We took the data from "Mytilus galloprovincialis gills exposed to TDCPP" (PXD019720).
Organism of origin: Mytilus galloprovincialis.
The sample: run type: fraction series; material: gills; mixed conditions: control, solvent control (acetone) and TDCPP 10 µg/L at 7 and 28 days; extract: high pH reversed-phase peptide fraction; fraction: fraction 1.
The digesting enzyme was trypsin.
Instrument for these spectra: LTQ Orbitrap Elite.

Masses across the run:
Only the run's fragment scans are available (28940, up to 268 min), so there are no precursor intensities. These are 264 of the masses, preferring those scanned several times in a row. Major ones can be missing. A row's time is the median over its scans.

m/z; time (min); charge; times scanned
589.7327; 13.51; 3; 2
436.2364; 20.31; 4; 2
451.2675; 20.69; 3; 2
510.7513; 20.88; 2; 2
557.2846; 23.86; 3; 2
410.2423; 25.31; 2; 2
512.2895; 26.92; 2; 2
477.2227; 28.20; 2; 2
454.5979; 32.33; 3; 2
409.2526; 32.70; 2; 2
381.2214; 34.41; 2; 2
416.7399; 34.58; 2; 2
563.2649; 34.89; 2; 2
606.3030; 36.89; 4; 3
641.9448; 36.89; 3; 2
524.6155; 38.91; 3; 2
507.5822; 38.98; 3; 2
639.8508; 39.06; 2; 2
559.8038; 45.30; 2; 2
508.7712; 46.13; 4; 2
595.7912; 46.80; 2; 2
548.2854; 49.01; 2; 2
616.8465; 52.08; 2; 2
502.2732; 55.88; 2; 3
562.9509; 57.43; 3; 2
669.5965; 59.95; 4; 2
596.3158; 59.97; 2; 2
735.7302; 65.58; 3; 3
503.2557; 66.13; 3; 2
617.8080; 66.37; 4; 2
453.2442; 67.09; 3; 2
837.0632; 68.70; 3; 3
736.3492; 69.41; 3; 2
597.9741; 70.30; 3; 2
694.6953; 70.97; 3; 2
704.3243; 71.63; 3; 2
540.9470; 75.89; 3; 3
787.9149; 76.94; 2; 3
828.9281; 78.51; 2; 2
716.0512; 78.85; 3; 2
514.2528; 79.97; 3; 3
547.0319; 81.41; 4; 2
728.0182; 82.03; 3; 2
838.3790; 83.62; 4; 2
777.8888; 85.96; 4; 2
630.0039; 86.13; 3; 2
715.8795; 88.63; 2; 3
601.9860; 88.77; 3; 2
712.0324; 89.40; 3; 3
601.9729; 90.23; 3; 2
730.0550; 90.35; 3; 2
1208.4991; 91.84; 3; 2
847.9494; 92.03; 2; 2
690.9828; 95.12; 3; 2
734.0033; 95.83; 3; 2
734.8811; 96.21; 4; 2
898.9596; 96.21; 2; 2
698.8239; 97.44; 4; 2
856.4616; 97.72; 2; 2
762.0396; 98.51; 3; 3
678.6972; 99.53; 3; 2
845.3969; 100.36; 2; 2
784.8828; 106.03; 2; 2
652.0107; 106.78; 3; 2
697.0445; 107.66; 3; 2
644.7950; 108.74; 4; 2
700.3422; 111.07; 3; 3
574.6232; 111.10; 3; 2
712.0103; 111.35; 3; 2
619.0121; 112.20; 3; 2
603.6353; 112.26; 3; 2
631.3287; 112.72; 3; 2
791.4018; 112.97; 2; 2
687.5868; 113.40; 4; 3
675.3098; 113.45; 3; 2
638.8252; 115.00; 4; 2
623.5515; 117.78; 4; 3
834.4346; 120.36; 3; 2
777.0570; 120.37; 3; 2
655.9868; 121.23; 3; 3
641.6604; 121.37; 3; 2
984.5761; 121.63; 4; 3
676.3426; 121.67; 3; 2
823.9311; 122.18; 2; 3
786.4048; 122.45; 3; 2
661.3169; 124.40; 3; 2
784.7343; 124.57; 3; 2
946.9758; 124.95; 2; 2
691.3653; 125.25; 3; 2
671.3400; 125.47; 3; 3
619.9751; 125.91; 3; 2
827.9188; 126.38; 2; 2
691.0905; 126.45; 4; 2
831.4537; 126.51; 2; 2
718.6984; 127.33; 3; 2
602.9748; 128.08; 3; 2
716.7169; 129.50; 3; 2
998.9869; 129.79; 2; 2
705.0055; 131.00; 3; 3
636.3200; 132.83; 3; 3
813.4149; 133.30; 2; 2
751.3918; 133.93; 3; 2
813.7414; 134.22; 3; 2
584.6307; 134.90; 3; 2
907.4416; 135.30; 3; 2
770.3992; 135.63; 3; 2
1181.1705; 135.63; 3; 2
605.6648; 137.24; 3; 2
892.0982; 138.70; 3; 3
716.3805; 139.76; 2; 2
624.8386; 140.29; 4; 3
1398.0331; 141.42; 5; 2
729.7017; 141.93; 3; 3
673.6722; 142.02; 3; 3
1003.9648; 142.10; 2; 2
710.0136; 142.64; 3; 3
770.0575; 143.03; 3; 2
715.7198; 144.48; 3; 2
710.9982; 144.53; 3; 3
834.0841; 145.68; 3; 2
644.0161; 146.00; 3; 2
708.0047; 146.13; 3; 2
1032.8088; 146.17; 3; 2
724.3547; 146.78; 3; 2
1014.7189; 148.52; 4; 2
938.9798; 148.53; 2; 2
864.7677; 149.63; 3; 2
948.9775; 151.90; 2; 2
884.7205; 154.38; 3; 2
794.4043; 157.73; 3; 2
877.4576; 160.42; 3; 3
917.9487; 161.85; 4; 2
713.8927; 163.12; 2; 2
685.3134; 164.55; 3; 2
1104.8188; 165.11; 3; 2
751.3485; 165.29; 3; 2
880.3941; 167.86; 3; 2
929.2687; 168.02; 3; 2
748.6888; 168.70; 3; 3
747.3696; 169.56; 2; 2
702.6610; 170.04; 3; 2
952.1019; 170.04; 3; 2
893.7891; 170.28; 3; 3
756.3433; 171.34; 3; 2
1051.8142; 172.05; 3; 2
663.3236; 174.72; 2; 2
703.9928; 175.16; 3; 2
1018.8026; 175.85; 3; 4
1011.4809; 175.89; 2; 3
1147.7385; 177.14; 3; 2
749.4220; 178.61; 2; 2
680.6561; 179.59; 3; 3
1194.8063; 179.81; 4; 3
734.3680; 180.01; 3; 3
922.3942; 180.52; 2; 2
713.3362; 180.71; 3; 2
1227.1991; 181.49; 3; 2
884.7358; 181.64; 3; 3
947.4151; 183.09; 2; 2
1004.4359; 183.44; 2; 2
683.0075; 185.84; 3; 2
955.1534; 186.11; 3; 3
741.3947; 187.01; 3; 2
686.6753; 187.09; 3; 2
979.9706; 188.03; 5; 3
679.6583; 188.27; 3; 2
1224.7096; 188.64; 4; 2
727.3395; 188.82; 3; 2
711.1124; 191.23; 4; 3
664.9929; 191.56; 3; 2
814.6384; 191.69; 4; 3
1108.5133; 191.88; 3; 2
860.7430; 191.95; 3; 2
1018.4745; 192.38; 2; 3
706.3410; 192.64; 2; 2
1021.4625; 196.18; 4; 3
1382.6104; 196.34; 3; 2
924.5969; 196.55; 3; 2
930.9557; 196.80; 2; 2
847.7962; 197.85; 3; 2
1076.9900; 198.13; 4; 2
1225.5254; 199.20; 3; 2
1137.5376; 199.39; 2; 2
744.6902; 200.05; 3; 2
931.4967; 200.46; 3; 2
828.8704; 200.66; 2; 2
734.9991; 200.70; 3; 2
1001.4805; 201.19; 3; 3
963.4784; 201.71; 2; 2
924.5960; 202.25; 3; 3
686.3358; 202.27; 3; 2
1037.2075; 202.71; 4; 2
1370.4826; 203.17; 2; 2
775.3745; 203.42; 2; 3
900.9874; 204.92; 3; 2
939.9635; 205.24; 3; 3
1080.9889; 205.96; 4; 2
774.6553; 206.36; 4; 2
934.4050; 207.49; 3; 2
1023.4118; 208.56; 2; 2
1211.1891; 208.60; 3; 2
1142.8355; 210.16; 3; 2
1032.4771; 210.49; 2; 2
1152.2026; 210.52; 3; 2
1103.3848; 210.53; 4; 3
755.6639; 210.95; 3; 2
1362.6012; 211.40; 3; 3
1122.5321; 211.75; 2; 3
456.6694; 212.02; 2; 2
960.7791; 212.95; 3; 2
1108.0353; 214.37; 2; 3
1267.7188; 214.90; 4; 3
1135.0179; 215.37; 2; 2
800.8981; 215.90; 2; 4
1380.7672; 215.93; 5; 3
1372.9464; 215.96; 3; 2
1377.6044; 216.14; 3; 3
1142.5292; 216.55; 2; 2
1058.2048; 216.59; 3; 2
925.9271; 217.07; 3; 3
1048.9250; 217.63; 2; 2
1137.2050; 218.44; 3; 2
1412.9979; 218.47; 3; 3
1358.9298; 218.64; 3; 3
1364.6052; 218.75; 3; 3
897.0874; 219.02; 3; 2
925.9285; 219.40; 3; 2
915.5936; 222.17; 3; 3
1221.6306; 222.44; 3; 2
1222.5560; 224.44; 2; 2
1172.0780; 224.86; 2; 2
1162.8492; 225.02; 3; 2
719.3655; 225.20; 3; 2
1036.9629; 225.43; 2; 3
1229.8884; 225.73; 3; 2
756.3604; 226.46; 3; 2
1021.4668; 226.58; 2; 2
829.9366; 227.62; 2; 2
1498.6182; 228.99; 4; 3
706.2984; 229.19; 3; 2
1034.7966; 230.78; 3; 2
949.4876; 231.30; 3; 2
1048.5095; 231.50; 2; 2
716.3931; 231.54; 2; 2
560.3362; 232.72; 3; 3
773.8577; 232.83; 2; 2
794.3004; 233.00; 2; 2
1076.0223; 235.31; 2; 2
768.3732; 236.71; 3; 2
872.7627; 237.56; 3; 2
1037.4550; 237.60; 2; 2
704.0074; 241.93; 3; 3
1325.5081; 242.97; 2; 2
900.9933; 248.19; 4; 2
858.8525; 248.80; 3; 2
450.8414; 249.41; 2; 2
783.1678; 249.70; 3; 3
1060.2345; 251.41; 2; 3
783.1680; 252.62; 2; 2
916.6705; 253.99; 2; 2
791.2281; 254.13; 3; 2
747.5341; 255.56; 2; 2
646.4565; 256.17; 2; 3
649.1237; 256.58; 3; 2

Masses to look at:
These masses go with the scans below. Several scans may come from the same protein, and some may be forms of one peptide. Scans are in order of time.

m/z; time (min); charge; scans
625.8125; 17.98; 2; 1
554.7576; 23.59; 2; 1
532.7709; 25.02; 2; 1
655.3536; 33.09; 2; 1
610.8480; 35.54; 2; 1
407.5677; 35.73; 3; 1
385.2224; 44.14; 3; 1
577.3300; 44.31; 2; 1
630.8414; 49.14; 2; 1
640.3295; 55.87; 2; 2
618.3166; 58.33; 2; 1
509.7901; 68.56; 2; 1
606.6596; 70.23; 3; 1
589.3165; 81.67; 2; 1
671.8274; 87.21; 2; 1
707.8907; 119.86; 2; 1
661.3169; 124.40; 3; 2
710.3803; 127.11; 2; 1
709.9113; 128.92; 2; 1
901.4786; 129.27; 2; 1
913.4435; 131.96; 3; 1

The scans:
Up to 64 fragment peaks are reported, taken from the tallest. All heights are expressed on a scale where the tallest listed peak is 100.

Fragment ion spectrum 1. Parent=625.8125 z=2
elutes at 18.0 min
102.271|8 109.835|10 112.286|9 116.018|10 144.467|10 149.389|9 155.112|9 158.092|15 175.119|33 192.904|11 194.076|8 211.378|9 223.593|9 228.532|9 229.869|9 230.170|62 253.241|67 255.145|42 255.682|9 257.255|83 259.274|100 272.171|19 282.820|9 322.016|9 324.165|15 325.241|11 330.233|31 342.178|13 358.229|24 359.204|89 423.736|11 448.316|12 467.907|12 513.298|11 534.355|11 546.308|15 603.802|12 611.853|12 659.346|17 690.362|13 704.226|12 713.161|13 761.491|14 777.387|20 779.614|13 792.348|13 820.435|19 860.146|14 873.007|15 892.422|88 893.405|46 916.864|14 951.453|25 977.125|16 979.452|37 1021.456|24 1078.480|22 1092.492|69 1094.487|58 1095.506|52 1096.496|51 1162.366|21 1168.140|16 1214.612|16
Potential peptides: {"[+229.1629]-QTSSGSDSPR": "99%"}
Peak labels:
158.092 y1-NH3+
175.119 y1+
230.170 intact tag
255.145 y2-NH3+
272.171 y2+
330.233 a1+
342.178 y3-NH3+
358.229 b1+
359.204 y3+
546.308 b3+
690.362 b5+
777.387 b6+
792.348 y8+
892.422 b7+
893.405 y9+
951.453 a8+
979.452 b8+

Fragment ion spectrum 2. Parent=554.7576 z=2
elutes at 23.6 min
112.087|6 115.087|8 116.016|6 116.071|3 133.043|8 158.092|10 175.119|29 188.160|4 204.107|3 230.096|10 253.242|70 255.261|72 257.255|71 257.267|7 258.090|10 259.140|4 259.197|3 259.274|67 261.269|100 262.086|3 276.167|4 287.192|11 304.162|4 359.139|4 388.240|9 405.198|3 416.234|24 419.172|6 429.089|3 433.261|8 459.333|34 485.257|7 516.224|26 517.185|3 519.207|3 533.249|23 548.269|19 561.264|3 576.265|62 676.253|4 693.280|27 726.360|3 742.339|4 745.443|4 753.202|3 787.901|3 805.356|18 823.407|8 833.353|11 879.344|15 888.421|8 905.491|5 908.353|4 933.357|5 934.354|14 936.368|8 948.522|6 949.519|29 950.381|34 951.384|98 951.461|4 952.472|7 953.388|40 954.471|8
Potential peptides: {"[+229.1629]-GEC[+57.0215]PC[+57.0215]TR": "95%"}
Peak labels:
112.087 Imm-R-NH3
133.043 Imm-C(cam)
158.092 y1-NH3+
175.119 y1+
259.140 y2-NH3+
259.197 a1+
276.167 y2+
287.192 b1+
359.139 internal PC[+57.0215]T
388.240 a2+
416.234 b2+
419.172 y3-NH3+
516.224 y4-NH3+
533.249 y4+
548.269 a3+
576.265 b3+
676.253 y5-NH3+
693.280 y5+
805.356 a5+
833.353 b5+

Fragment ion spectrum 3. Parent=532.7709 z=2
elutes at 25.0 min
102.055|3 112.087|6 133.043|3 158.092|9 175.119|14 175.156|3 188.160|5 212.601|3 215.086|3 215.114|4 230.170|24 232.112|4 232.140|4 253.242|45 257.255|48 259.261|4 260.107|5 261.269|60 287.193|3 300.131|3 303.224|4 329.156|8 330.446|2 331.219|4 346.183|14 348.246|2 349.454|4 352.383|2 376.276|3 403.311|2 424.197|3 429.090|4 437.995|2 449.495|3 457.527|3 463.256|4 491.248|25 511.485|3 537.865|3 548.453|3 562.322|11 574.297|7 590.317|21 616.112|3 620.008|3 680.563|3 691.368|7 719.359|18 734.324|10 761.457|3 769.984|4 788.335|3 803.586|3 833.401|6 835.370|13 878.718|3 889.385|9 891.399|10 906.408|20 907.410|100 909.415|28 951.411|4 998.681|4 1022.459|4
Potential peptides: {"[+229.1629]-TC[+57.0215]VENGR": "99%"}
Peak labels:
102.055 Imm-E
112.087 Imm-R-NH3
133.043 Imm-C(cam)
158.092 y1-NH3+
175.119 y1+
215.114 y2-NH3+
230.170 intact tag
232.140 y2+
303.224 a1+
329.156 y3-NH3+
331.219 b1+
346.183 y3+
463.256 a2+
491.248 b2+
562.322 a3+
574.297 y5+
590.317 b3+
691.368 a4+
719.359 b4+
734.324 y6+
833.401 b5+

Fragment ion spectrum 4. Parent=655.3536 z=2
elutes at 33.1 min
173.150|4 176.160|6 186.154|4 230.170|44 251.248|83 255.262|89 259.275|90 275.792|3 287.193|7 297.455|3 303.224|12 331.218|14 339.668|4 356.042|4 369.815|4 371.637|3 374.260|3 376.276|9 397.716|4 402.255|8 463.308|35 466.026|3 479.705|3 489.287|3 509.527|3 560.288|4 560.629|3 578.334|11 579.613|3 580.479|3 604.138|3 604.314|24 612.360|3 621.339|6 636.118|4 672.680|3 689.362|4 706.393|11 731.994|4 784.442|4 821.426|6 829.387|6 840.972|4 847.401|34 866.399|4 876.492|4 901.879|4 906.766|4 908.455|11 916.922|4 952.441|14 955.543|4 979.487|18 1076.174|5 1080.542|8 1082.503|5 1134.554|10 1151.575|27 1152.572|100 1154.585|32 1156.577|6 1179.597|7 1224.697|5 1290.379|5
Potential peptides: {"[+229.1629]-TASDQDSK[+229.1629]": "99%"}
Peak labels:
230.170 intact tag
303.224 a1+
331.218 b1+
374.260 a2+
376.276 y1+
402.255 b2+
463.308 y2+
489.287 b3+
578.334 y3+
604.314 b4+
689.362 y4-NH3+
706.393 y4+
821.426 y5+
829.387 b6-H2O+
847.401 b6+
908.455 y6+
979.487 y7+

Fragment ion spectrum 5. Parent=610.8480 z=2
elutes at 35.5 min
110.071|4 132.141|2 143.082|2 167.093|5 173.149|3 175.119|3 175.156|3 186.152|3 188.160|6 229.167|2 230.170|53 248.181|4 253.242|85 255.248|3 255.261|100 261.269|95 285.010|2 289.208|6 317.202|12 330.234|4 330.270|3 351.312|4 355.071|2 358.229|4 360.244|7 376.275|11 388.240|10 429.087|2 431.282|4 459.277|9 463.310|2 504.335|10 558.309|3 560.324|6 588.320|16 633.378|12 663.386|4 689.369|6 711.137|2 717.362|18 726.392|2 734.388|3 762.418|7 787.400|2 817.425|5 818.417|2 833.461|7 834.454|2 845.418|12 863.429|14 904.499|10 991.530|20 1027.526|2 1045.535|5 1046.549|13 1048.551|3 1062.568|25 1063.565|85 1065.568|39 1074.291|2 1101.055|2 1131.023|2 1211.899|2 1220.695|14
Potential peptides: {"[+229.1629]-SAAEEQK[+229.1629]": "99%"}
Peak labels:
230.170 intact tag
289.208 a1+
317.202 b1+
360.244 a2+
376.275 y1+
388.240 b2+
431.282 a3+
459.277 b3+
504.335 y2+
560.324 a4+
588.320 b4+
633.378 y3+
689.369 a5+
717.362 b5+
762.418 y4+
817.425 a6+
833.461 y5+
845.418 b6+
904.499 y6+
1220.695 p+

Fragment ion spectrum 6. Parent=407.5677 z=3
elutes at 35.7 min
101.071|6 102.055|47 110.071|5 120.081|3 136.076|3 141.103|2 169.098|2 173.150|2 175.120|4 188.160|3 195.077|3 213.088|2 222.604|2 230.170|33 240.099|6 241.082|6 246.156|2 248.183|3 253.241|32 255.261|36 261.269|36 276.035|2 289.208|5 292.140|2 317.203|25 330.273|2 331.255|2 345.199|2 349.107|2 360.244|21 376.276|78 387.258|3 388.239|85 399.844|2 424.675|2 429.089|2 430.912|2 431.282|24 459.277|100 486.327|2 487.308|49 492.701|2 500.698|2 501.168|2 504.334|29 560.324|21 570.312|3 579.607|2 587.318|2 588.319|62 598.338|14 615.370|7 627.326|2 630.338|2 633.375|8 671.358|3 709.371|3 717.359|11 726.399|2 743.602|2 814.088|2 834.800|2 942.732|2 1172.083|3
The same neutral mass as scan 5, at another charge and at about the same time. Recurring here: that scan's b1+, b2+, b3+, b4+, b5+, y1+, y2+ and y3+.
Potential peptides: {"[+229.1629]-SAAEEQK[+229.1629]": "99%"}
Peak labels:
101.071 Imm-Q
102.055 Imm-E
230.170 intact tag
289.208 a1+
317.203 b1+
360.244 a2+
376.276 y1+
388.239 b2+
431.282 a3+
459.277 b3+
486.327 y2-H2O+
487.308 y2-NH3+
504.334 y2+
560.324 a4+
570.312 b4-H2O+
588.319 b4+
615.370 y3-H2O+
633.375 y3+
717.359 b5+

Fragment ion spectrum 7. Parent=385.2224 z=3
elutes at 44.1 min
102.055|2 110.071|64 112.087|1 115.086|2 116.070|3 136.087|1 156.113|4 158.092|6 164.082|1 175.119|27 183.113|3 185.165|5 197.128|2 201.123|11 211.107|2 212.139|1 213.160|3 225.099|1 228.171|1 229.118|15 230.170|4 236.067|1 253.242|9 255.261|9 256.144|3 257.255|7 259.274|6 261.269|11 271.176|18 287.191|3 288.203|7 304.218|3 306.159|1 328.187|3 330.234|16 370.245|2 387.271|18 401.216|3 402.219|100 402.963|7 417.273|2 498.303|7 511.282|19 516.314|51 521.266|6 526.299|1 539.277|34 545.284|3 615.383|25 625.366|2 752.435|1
Potential peptides: {"[+229.1629]-GDHVEVIR": "99%"}
Peak labels:
102.055 Imm-E
110.071 Imm-H
112.087 Imm-R-NH3
158.092 y1-NH3+
175.119 y1+
185.165 internal VI-CO
201.123 internal VE-CO
211.107 internal VE-H2O
213.160 internal VI
229.118 internal VE
230.170 intact tag
271.176 y2-NH3+
287.191 b1+
288.203 y2+
328.187 internal VEV
370.245 y3-NH3+
387.271 y3+
402.219 b2+
498.303 y4-H2O+
511.282 a3+
516.314 y4+
521.266 b3-H2O+
539.277 b3+
615.383 y5+
752.435 y6+

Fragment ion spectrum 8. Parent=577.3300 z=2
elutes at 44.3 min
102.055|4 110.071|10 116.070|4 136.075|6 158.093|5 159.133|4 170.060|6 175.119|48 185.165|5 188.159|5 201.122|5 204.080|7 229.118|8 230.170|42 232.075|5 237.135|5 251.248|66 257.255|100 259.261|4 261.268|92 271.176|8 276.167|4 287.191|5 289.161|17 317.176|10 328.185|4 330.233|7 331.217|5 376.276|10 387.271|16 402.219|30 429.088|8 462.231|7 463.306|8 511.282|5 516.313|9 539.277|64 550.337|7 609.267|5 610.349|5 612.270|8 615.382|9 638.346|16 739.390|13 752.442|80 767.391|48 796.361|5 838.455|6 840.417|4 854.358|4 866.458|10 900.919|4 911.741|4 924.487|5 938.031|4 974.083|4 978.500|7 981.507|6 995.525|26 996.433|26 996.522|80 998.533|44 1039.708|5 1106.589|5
The same neutral mass as scan 7, at another charge and at about the same time. Shared peaks include that scan's b1+, b2+, b3+, y1+, y3+, y4+, y5+ and y6+.
Potential peptides: {"[+229.1629]-GDHVEVIR": "99%"}
Peak labels:
102.055 Imm-E
110.071 Imm-H
158.093 y1-NH3+
175.119 y1+
230.170 intact tag
271.176 y2-NH3+
287.191 b1+
328.185 internal VEV
387.271 y3+
402.219 b2+
511.282 a3+
516.313 y4+
539.277 b3+
610.349 a4+
615.382 y5+
638.346 b4+
739.390 a5+
752.442 y6+
767.391 b5+
866.458 b6+

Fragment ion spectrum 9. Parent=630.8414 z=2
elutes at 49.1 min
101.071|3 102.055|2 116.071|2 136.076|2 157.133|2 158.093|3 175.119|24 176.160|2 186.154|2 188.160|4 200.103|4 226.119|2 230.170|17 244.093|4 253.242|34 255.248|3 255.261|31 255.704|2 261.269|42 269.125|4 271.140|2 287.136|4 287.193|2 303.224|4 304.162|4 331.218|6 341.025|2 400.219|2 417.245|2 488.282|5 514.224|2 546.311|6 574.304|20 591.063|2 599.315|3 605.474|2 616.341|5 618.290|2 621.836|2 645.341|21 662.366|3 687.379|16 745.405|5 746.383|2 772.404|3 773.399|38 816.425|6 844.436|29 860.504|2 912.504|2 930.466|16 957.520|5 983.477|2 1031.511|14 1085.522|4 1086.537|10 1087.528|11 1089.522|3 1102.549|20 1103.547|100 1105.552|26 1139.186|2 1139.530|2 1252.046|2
Potential peptides: {"[+229.1629]-TNEAQAIER": "99%"}
Peak labels:
101.071 Imm-Q
102.055 Imm-E
158.093 y1-NH3+
175.119 y1+
230.170 intact tag
271.140 internal AQA
287.136 y2-NH3+
303.224 a1+
304.162 y2+
331.218 b1+
400.219 y3-NH3+
417.245 y3+
488.282 y4+
546.311 a3+
574.304 b3+
599.315 y5-NH3+
616.341 y5+
621.836 p-H2O++
645.341 b4+
687.379 y6+
745.405 a5+
773.399 b5+
816.425 y7+
844.436 b6+
930.466 y8+
957.520 b7+

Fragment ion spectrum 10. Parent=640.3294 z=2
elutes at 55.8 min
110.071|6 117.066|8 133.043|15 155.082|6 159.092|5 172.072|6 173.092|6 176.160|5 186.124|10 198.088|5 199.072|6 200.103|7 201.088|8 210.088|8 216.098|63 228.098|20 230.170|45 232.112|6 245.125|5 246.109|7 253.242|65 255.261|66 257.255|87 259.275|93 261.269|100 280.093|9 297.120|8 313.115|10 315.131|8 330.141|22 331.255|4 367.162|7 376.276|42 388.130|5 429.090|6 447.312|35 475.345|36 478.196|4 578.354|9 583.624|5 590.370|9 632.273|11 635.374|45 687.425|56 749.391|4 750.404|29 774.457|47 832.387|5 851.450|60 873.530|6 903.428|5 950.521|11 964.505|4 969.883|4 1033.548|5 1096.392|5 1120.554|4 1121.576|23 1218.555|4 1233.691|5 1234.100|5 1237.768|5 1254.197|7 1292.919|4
Potential peptides: {"TNNVTDGMAK[+229.1629]": "99%"}
Peak labels:
198.088 b2-H2O+
199.072 b2-NH3+
216.098 b2+
230.170 intact tag
313.115 b3-NH3+
330.141 b3+
376.276 y1+
447.312 y2+
578.354 y3+
635.374 y4+
750.404 y5+
851.450 y6+
950.521 y7+

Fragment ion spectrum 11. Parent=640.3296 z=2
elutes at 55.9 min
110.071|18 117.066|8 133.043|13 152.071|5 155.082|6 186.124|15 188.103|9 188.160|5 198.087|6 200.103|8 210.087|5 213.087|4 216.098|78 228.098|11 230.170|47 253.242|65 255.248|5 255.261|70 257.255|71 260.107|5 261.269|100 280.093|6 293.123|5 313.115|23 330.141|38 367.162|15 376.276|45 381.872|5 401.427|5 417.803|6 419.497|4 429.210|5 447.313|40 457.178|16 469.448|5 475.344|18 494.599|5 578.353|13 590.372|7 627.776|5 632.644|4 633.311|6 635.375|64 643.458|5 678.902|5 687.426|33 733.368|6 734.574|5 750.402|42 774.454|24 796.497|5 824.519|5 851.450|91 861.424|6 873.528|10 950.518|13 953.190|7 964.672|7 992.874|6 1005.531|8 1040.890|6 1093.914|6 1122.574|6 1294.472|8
Same precursor as scan 10 and at about the same time. Recurring here: that scan's b3+, y1+, y2+, y3+, y4+, y5+, y6+ and y7+.
Potential peptides: {"TNNVTDGMAK[+229.1629]": "99%"}
Peak labels:
188.103 a2+
198.087 b2-H2O+
216.098 b2+
230.170 intact tag
260.107 internal GMA
313.115 b3-NH3+
330.141 b3+
376.276 y1+
429.210 b4+
447.313 y2+
578.353 y3+
635.375 y4+
750.402 y5+
851.450 y6+
950.518 y7+

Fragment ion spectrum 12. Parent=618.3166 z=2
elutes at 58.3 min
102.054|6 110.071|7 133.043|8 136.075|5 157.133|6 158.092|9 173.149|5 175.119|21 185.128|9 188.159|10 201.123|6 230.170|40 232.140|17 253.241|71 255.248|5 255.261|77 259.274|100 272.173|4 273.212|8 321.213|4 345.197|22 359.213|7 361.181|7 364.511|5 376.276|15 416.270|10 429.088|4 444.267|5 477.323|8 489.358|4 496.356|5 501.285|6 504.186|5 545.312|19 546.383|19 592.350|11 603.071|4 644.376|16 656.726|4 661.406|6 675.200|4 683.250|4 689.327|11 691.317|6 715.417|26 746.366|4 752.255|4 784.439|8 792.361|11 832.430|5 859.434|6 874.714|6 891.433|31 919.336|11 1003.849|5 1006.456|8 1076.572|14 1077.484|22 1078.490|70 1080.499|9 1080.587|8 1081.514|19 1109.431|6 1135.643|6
Potential peptides: {"[+229.1629]-DVTVAC[+57.0215]EGR": "99%"}
Peak labels:
102.054 Imm-E
133.043 Imm-C(cam)
158.092 y1-NH3+
175.119 y1+
230.170 intact tag
232.140 y2+
345.197 b1+
361.181 y3+
416.270 a2+
444.267 b2+
504.186 y4-NH3+
545.312 b3+
644.376 b4+
691.317 y6+
715.417 b5+
792.361 y7+
891.433 y8+

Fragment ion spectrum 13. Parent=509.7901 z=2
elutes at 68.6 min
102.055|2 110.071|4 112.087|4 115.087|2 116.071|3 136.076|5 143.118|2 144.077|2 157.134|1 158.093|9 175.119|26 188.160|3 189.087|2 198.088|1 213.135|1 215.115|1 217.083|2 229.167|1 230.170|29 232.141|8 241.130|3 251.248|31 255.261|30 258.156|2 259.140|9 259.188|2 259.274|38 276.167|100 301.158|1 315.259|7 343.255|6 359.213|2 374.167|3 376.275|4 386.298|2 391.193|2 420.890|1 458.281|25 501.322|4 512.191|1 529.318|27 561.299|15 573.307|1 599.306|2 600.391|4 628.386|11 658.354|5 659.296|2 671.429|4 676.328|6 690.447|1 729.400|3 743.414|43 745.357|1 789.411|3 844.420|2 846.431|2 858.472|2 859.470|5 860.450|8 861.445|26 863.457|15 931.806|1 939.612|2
Potential peptides: {"[+229.1629]-IDAVDTR": "98%"}
Peak labels:
112.087 Imm-R-NH3
158.093 y1-NH3+
175.119 y1+
189.087 internal DT-CO
217.083 internal DT
230.170 intact tag
258.156 y2-H2O+
259.140 y2-NH3+
276.167 y2+
315.259 a1+
343.255 b1+
374.167 y3-NH3+
391.193 y3+
458.281 b2+
501.322 a3+
529.318 b3+
561.299 y5+
600.391 a4+
628.386 b4+
659.296 y6-NH3+
676.328 y6+
743.414 b5+

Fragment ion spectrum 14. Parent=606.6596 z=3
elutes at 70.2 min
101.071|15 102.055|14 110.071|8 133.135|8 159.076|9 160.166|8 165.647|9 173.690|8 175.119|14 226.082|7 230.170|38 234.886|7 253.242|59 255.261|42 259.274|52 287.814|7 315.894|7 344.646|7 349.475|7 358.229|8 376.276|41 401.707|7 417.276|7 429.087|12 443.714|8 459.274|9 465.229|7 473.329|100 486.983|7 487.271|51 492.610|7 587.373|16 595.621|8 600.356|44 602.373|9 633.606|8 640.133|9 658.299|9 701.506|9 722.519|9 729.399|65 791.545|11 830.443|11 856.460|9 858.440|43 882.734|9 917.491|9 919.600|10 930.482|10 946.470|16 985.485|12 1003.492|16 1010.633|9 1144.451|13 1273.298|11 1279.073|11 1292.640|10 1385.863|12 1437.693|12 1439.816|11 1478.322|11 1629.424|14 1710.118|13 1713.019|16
Potential peptides: {"[+229.1629]-QELEESGTQNPK[+229.1629]": "99%"}
Peak labels:
101.071 Imm-Q
102.055 Imm-E
230.170 intact tag
358.229 b1+
376.276 y1+
459.274 a2+
473.329 y2+
487.271 b2+
587.373 y3+
600.356 b3+
729.399 b4+
830.443 a5+
858.440 b5+

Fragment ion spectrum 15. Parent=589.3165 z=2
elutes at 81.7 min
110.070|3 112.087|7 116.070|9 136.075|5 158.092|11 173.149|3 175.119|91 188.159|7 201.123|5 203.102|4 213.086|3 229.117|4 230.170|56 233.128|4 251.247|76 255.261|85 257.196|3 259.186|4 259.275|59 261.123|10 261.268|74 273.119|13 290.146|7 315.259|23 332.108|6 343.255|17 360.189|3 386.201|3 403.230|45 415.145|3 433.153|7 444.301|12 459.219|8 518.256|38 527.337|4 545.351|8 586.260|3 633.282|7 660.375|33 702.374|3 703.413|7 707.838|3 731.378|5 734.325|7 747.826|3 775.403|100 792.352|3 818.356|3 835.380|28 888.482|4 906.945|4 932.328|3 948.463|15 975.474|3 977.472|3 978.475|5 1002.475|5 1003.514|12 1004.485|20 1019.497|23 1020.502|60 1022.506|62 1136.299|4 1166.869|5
Potential peptides: {"[+229.1629]-LTTDDIDR": "99%"}
Peak labels:
112.087 Imm-R-NH3
158.092 y1-NH3+
175.119 y1+
201.123 internal DI-CO
203.102 internal TT
229.117 internal DI
230.170 intact tag
273.119 y2-NH3+
290.146 y2+
315.259 a1+
332.108 internal TDD
343.255 b1+
386.201 y3-NH3+
403.230 y3+
433.153 internal TTDD
444.301 b2+
518.256 y4+
527.337 b3-H2O+
545.351 b3+
633.282 y5+
660.375 b4+
734.325 y6+
775.403 b5+
818.356 y7-NH3+
835.380 y7+
888.482 b6+
1003.514 b7+

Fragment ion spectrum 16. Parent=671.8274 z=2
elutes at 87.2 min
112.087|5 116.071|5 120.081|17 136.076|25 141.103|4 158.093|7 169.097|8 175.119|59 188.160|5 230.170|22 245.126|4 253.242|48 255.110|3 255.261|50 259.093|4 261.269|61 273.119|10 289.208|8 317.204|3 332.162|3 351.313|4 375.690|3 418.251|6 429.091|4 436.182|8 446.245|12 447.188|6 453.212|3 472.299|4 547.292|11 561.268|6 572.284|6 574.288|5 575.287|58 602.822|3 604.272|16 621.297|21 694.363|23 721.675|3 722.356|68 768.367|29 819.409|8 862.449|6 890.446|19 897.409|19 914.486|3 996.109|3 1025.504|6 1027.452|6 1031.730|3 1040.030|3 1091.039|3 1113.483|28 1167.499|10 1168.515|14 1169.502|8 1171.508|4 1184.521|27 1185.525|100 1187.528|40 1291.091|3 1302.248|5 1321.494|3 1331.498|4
Potential peptides: {"[+229.1629]-SEEFPAYDR": "99%"}
Peak labels:
112.087 Imm-R-NH3
120.081 Imm-F
136.076 Imm-Y
141.103 internal PA-CO
158.093 y1-NH3+
169.097 internal PA
175.119 y1+
230.170 intact tag
245.126 internal FP
259.093 internal EE
273.119 y2-NH3+
289.208 a1+
317.204 b1+
332.162 internal PAY
418.251 a2+
436.182 y3-NH3+
446.245 b2+
447.188 internal PAYD
453.212 y3+
547.292 a3+
575.287 b3+
604.272 y5-NH3+
621.297 y5+
694.363 a4+
722.356 b4+
768.367 y6+
819.409 b5+
862.449 a6+
890.446 b6+
897.409 y7+

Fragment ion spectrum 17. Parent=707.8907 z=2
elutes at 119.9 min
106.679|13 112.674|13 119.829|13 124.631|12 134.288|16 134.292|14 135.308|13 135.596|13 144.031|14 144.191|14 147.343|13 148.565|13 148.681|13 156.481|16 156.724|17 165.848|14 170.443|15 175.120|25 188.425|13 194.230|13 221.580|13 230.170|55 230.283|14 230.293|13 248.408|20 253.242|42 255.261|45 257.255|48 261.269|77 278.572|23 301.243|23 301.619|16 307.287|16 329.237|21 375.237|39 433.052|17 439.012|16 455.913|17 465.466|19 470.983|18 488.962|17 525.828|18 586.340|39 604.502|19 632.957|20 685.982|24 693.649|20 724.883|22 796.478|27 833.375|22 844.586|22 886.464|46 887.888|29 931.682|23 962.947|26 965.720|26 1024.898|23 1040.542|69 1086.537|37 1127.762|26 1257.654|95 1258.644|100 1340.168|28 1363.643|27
Potential peptides: {"[+229.1629]-VAEGPLEDLSR": "99%"}
Peak labels:
175.120 y1+
230.170 intact tag
301.243 a1+
329.237 b1+
375.237 y3+
586.340 b4+
796.478 b6+
886.464 y8+
1040.542 b8+
1086.537 y10+

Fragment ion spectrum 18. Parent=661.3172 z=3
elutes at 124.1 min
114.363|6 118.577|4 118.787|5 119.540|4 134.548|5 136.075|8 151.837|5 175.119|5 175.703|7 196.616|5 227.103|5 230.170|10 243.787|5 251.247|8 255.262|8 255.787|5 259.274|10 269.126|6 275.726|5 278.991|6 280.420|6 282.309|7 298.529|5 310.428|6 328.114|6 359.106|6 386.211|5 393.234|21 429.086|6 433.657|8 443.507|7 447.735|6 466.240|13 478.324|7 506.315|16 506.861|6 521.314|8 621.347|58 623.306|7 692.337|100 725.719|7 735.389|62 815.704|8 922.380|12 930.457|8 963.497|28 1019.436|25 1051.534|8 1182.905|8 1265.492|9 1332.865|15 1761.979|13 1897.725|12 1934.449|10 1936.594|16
Potential peptides: {"[+229.1629]-YIDNIDPDDPEYQR": "99%"}
Peak labels:
136.075 Imm-Y
175.119 y1+
227.103 internal PE
230.170 intact tag
328.114 internal DPD
393.234 b1+
466.240 y3+
478.324 a2+
506.315 b2+
621.347 b3+
692.337 y5+
735.389 b4+
922.380 y7+
963.497 b6+
1019.436 y8+

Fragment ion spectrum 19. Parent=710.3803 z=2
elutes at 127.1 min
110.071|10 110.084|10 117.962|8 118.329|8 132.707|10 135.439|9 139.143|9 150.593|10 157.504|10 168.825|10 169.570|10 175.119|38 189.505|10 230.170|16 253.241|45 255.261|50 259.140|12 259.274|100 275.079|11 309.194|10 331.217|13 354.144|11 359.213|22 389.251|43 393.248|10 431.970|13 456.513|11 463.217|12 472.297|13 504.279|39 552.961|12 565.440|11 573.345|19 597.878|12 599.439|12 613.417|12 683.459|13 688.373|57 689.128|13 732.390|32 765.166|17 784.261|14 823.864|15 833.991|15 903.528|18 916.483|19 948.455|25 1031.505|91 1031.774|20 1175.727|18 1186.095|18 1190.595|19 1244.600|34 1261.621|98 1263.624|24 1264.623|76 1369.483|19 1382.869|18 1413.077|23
Potential peptides: {"[+229.1629]-ELTDIDDITR": "99%"}
Peak labels:
175.119 y1+
230.170 intact tag
259.140 y2-NH3+
331.217 a1+
359.213 b1+
389.251 y3+
472.297 b2+
504.279 y4+
573.345 b3+
688.373 b4+
732.390 y6+
916.483 b6+
948.455 y8+
1031.505 b7+

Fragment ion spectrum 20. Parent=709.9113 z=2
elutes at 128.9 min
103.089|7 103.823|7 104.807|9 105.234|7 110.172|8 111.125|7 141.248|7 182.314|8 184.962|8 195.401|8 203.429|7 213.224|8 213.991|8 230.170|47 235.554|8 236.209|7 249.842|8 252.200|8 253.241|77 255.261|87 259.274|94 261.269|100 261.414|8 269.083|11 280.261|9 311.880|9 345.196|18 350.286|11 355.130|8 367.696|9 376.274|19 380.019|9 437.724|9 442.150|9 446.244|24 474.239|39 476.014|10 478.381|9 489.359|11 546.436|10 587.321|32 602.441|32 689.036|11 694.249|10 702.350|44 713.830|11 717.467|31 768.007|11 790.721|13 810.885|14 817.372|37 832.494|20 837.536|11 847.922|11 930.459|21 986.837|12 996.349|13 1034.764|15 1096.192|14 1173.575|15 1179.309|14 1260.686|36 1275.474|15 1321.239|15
Potential peptides: {"[+229.1629]-DEIN[+0.9840]DLLK[+229.1629]": "99%"}
Peak labels:
230.170 intact tag
345.196 b1+
376.274 y1+
446.244 a2+
474.239 b2+
489.359 y2+
587.321 b3+
602.441 y3+
702.350 b4+
717.467 y4+
817.372 b5+
832.494 y5+
930.459 b6+

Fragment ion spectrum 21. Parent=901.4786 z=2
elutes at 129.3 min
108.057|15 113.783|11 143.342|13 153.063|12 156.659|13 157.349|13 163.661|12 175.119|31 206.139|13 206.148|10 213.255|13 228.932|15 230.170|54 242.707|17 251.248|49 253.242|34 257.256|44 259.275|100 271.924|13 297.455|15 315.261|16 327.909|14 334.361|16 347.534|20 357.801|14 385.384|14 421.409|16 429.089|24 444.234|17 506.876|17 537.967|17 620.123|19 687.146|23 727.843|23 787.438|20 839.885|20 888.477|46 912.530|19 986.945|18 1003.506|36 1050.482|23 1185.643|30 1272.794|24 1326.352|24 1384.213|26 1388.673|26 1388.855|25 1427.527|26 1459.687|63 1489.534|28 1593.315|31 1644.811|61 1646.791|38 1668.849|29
Potential peptides: {"[+229.1629]-IAGVNDDTIGLEAER": "99%"}
Peak labels:
175.119 y1+
230.170 intact tag
315.261 a1+
787.438 y7+
888.477 y8+
1003.506 y9+
1185.643 b10+
1388.673 y13+
1459.687 y14+

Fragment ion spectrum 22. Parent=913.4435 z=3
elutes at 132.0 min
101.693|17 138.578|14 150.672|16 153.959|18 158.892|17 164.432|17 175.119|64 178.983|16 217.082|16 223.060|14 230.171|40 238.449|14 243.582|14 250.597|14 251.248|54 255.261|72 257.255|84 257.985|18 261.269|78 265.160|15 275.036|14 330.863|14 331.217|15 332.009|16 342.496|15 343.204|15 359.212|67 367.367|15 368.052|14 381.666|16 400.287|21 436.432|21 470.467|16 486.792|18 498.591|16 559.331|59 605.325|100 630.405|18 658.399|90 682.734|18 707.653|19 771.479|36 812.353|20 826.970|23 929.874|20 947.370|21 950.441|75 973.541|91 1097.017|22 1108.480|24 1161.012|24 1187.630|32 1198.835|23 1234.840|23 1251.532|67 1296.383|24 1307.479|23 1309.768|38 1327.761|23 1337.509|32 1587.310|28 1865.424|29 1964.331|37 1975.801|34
Potential peptides: {"[+229.1629]-ELSVLSDVDSGRGEDTEDTLSER": "90%"}
Peak labels:
175.119 y1+
230.171 intact tag
331.217 a1+
359.212 b1+
559.331 b3+
605.325 y5+
630.405 a4+
658.399 b4+
771.479 b5+
950.441 y8+
973.541 b7+
1187.630 b9+
1251.532 y11+

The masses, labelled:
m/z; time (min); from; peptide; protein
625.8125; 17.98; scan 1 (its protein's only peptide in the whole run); [+229.1629]-QTSSGSDSPR; Protein phosphatase 1 regulatory subunit 14B (A0A8B6E4L4) (rests on one peptide)
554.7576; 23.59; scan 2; [+229.1629]-GEC[+57.0215]PC[+57.0215]TR; Agrin (A0A8B6BVN2)
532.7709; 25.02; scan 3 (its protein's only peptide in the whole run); [+229.1629]-TC[+57.0215]VENGR; Uncharacterized protein (A0A8B6F2W4) (rests on one peptide)
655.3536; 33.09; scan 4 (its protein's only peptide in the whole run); [+229.1629]-TASDQDSK[+229.1629]; CCDC113/CCDC96 coiled-coil domain-containing protein (A0A8B6D3W8) (rests on one peptide)
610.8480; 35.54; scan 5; [+229.1629]-SAAEEQK[+229.1629]; Microtubule-associated protein Jupiter (A0A8B6CE16)
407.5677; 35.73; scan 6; [+229.1629]-SAAEEQK[+229.1629]; Microtubule-associated protein Jupiter (A0A8B6CE16)
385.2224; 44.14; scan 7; [+229.1629]-GDHVEVIR; C1q domain-containing protein (A0A8B6BRR3)
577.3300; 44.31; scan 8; [+229.1629]-GDHVEVIR; C1q domain-containing protein (A0A8B6BRR3)
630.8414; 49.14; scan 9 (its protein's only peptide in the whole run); [+229.1629]-TNEAQAIER; Ubiquitin-conjugating enzyme E2 N (A0A8B6D0B7) (rests on one peptide)
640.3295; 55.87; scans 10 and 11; TNNVTDGMAK[+229.1629]; non-specific serine/threonine protein kinase (A0A8B6HFZ0)
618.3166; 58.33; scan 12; [+229.1629]-DVTVAC[+57.0215]EGR; Agrin (A0A8B6BVN2)
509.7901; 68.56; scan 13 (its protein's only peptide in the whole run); [+229.1629]-IDAVDTR; Cadherin EGF LAG seven-pass G-type receptor 1 (A0A8B6F1B6) (rests on one peptide)
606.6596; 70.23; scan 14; [+229.1629]-QELEESGTQNPK[+229.1629]; Adducin (A0A8B6HF54)
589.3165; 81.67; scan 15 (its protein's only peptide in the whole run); [+229.1629]-LTTDDIDR; EF-hand domain-containing protein (A0A8B6GEP1) (rests on one peptide)
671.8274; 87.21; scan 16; [+229.1629]-SEEFPAYDR; Microtubule-associated protein Jupiter (A0A8B6CE16)
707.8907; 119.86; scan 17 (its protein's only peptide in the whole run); [+229.1629]-VAEGPLEDLSR; U3 small nucleolar RNA-associated protein 19 (A0A8B6CMH0) (rests on one peptide)
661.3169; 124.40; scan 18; [+229.1629]-YIDNIDPDDPEYQR; Adducin (A0A8B6HF54)
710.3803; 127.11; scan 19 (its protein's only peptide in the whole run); [+229.1629]-ELTDIDDITR; B box-type domain-containing protein (A0A8B6HAZ9) (rests on one peptide)
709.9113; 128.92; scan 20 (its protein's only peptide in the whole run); [+229.1629]-DEIN[+0.9840]DLLK[+229.1629]; Selenoprotein F/M domain-containing protein (A0A8B6G4G0) (rests on one peptide)
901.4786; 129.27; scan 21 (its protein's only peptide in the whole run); [+229.1629]-IAGVNDDTIGLEAER; TIR domain-containing protein (A0A8B6CSD7) (rests on one peptide)
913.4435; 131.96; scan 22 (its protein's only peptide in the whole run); [+229.1629]-ELSVLSDVDSGRGEDTEDTLSER; Uncharacterized protein (A0A8B6EN31) (rests on one peptide)

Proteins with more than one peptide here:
- Scans 2 and 12: 2 peptides of Agrin (MGAL_10B025405, A0A8B6BVN2). These scans cover residues 1383-1389 and 1598-1606 of its 1609 residues.
- Scans 5, 6 and 16: 2 peptides of Microtubule-associated protein Jupiter (MGAL_10B036561, A0A8B6CE16). These scans cover residues 396-402 and 476-484 of its 609 residues.
- Scans 14 and 18: 2 peptides of Adducin (MGAL_10B092214, A0A8B6HF54). These scans cover residues 16-29 and 449-460 of its 956 residues.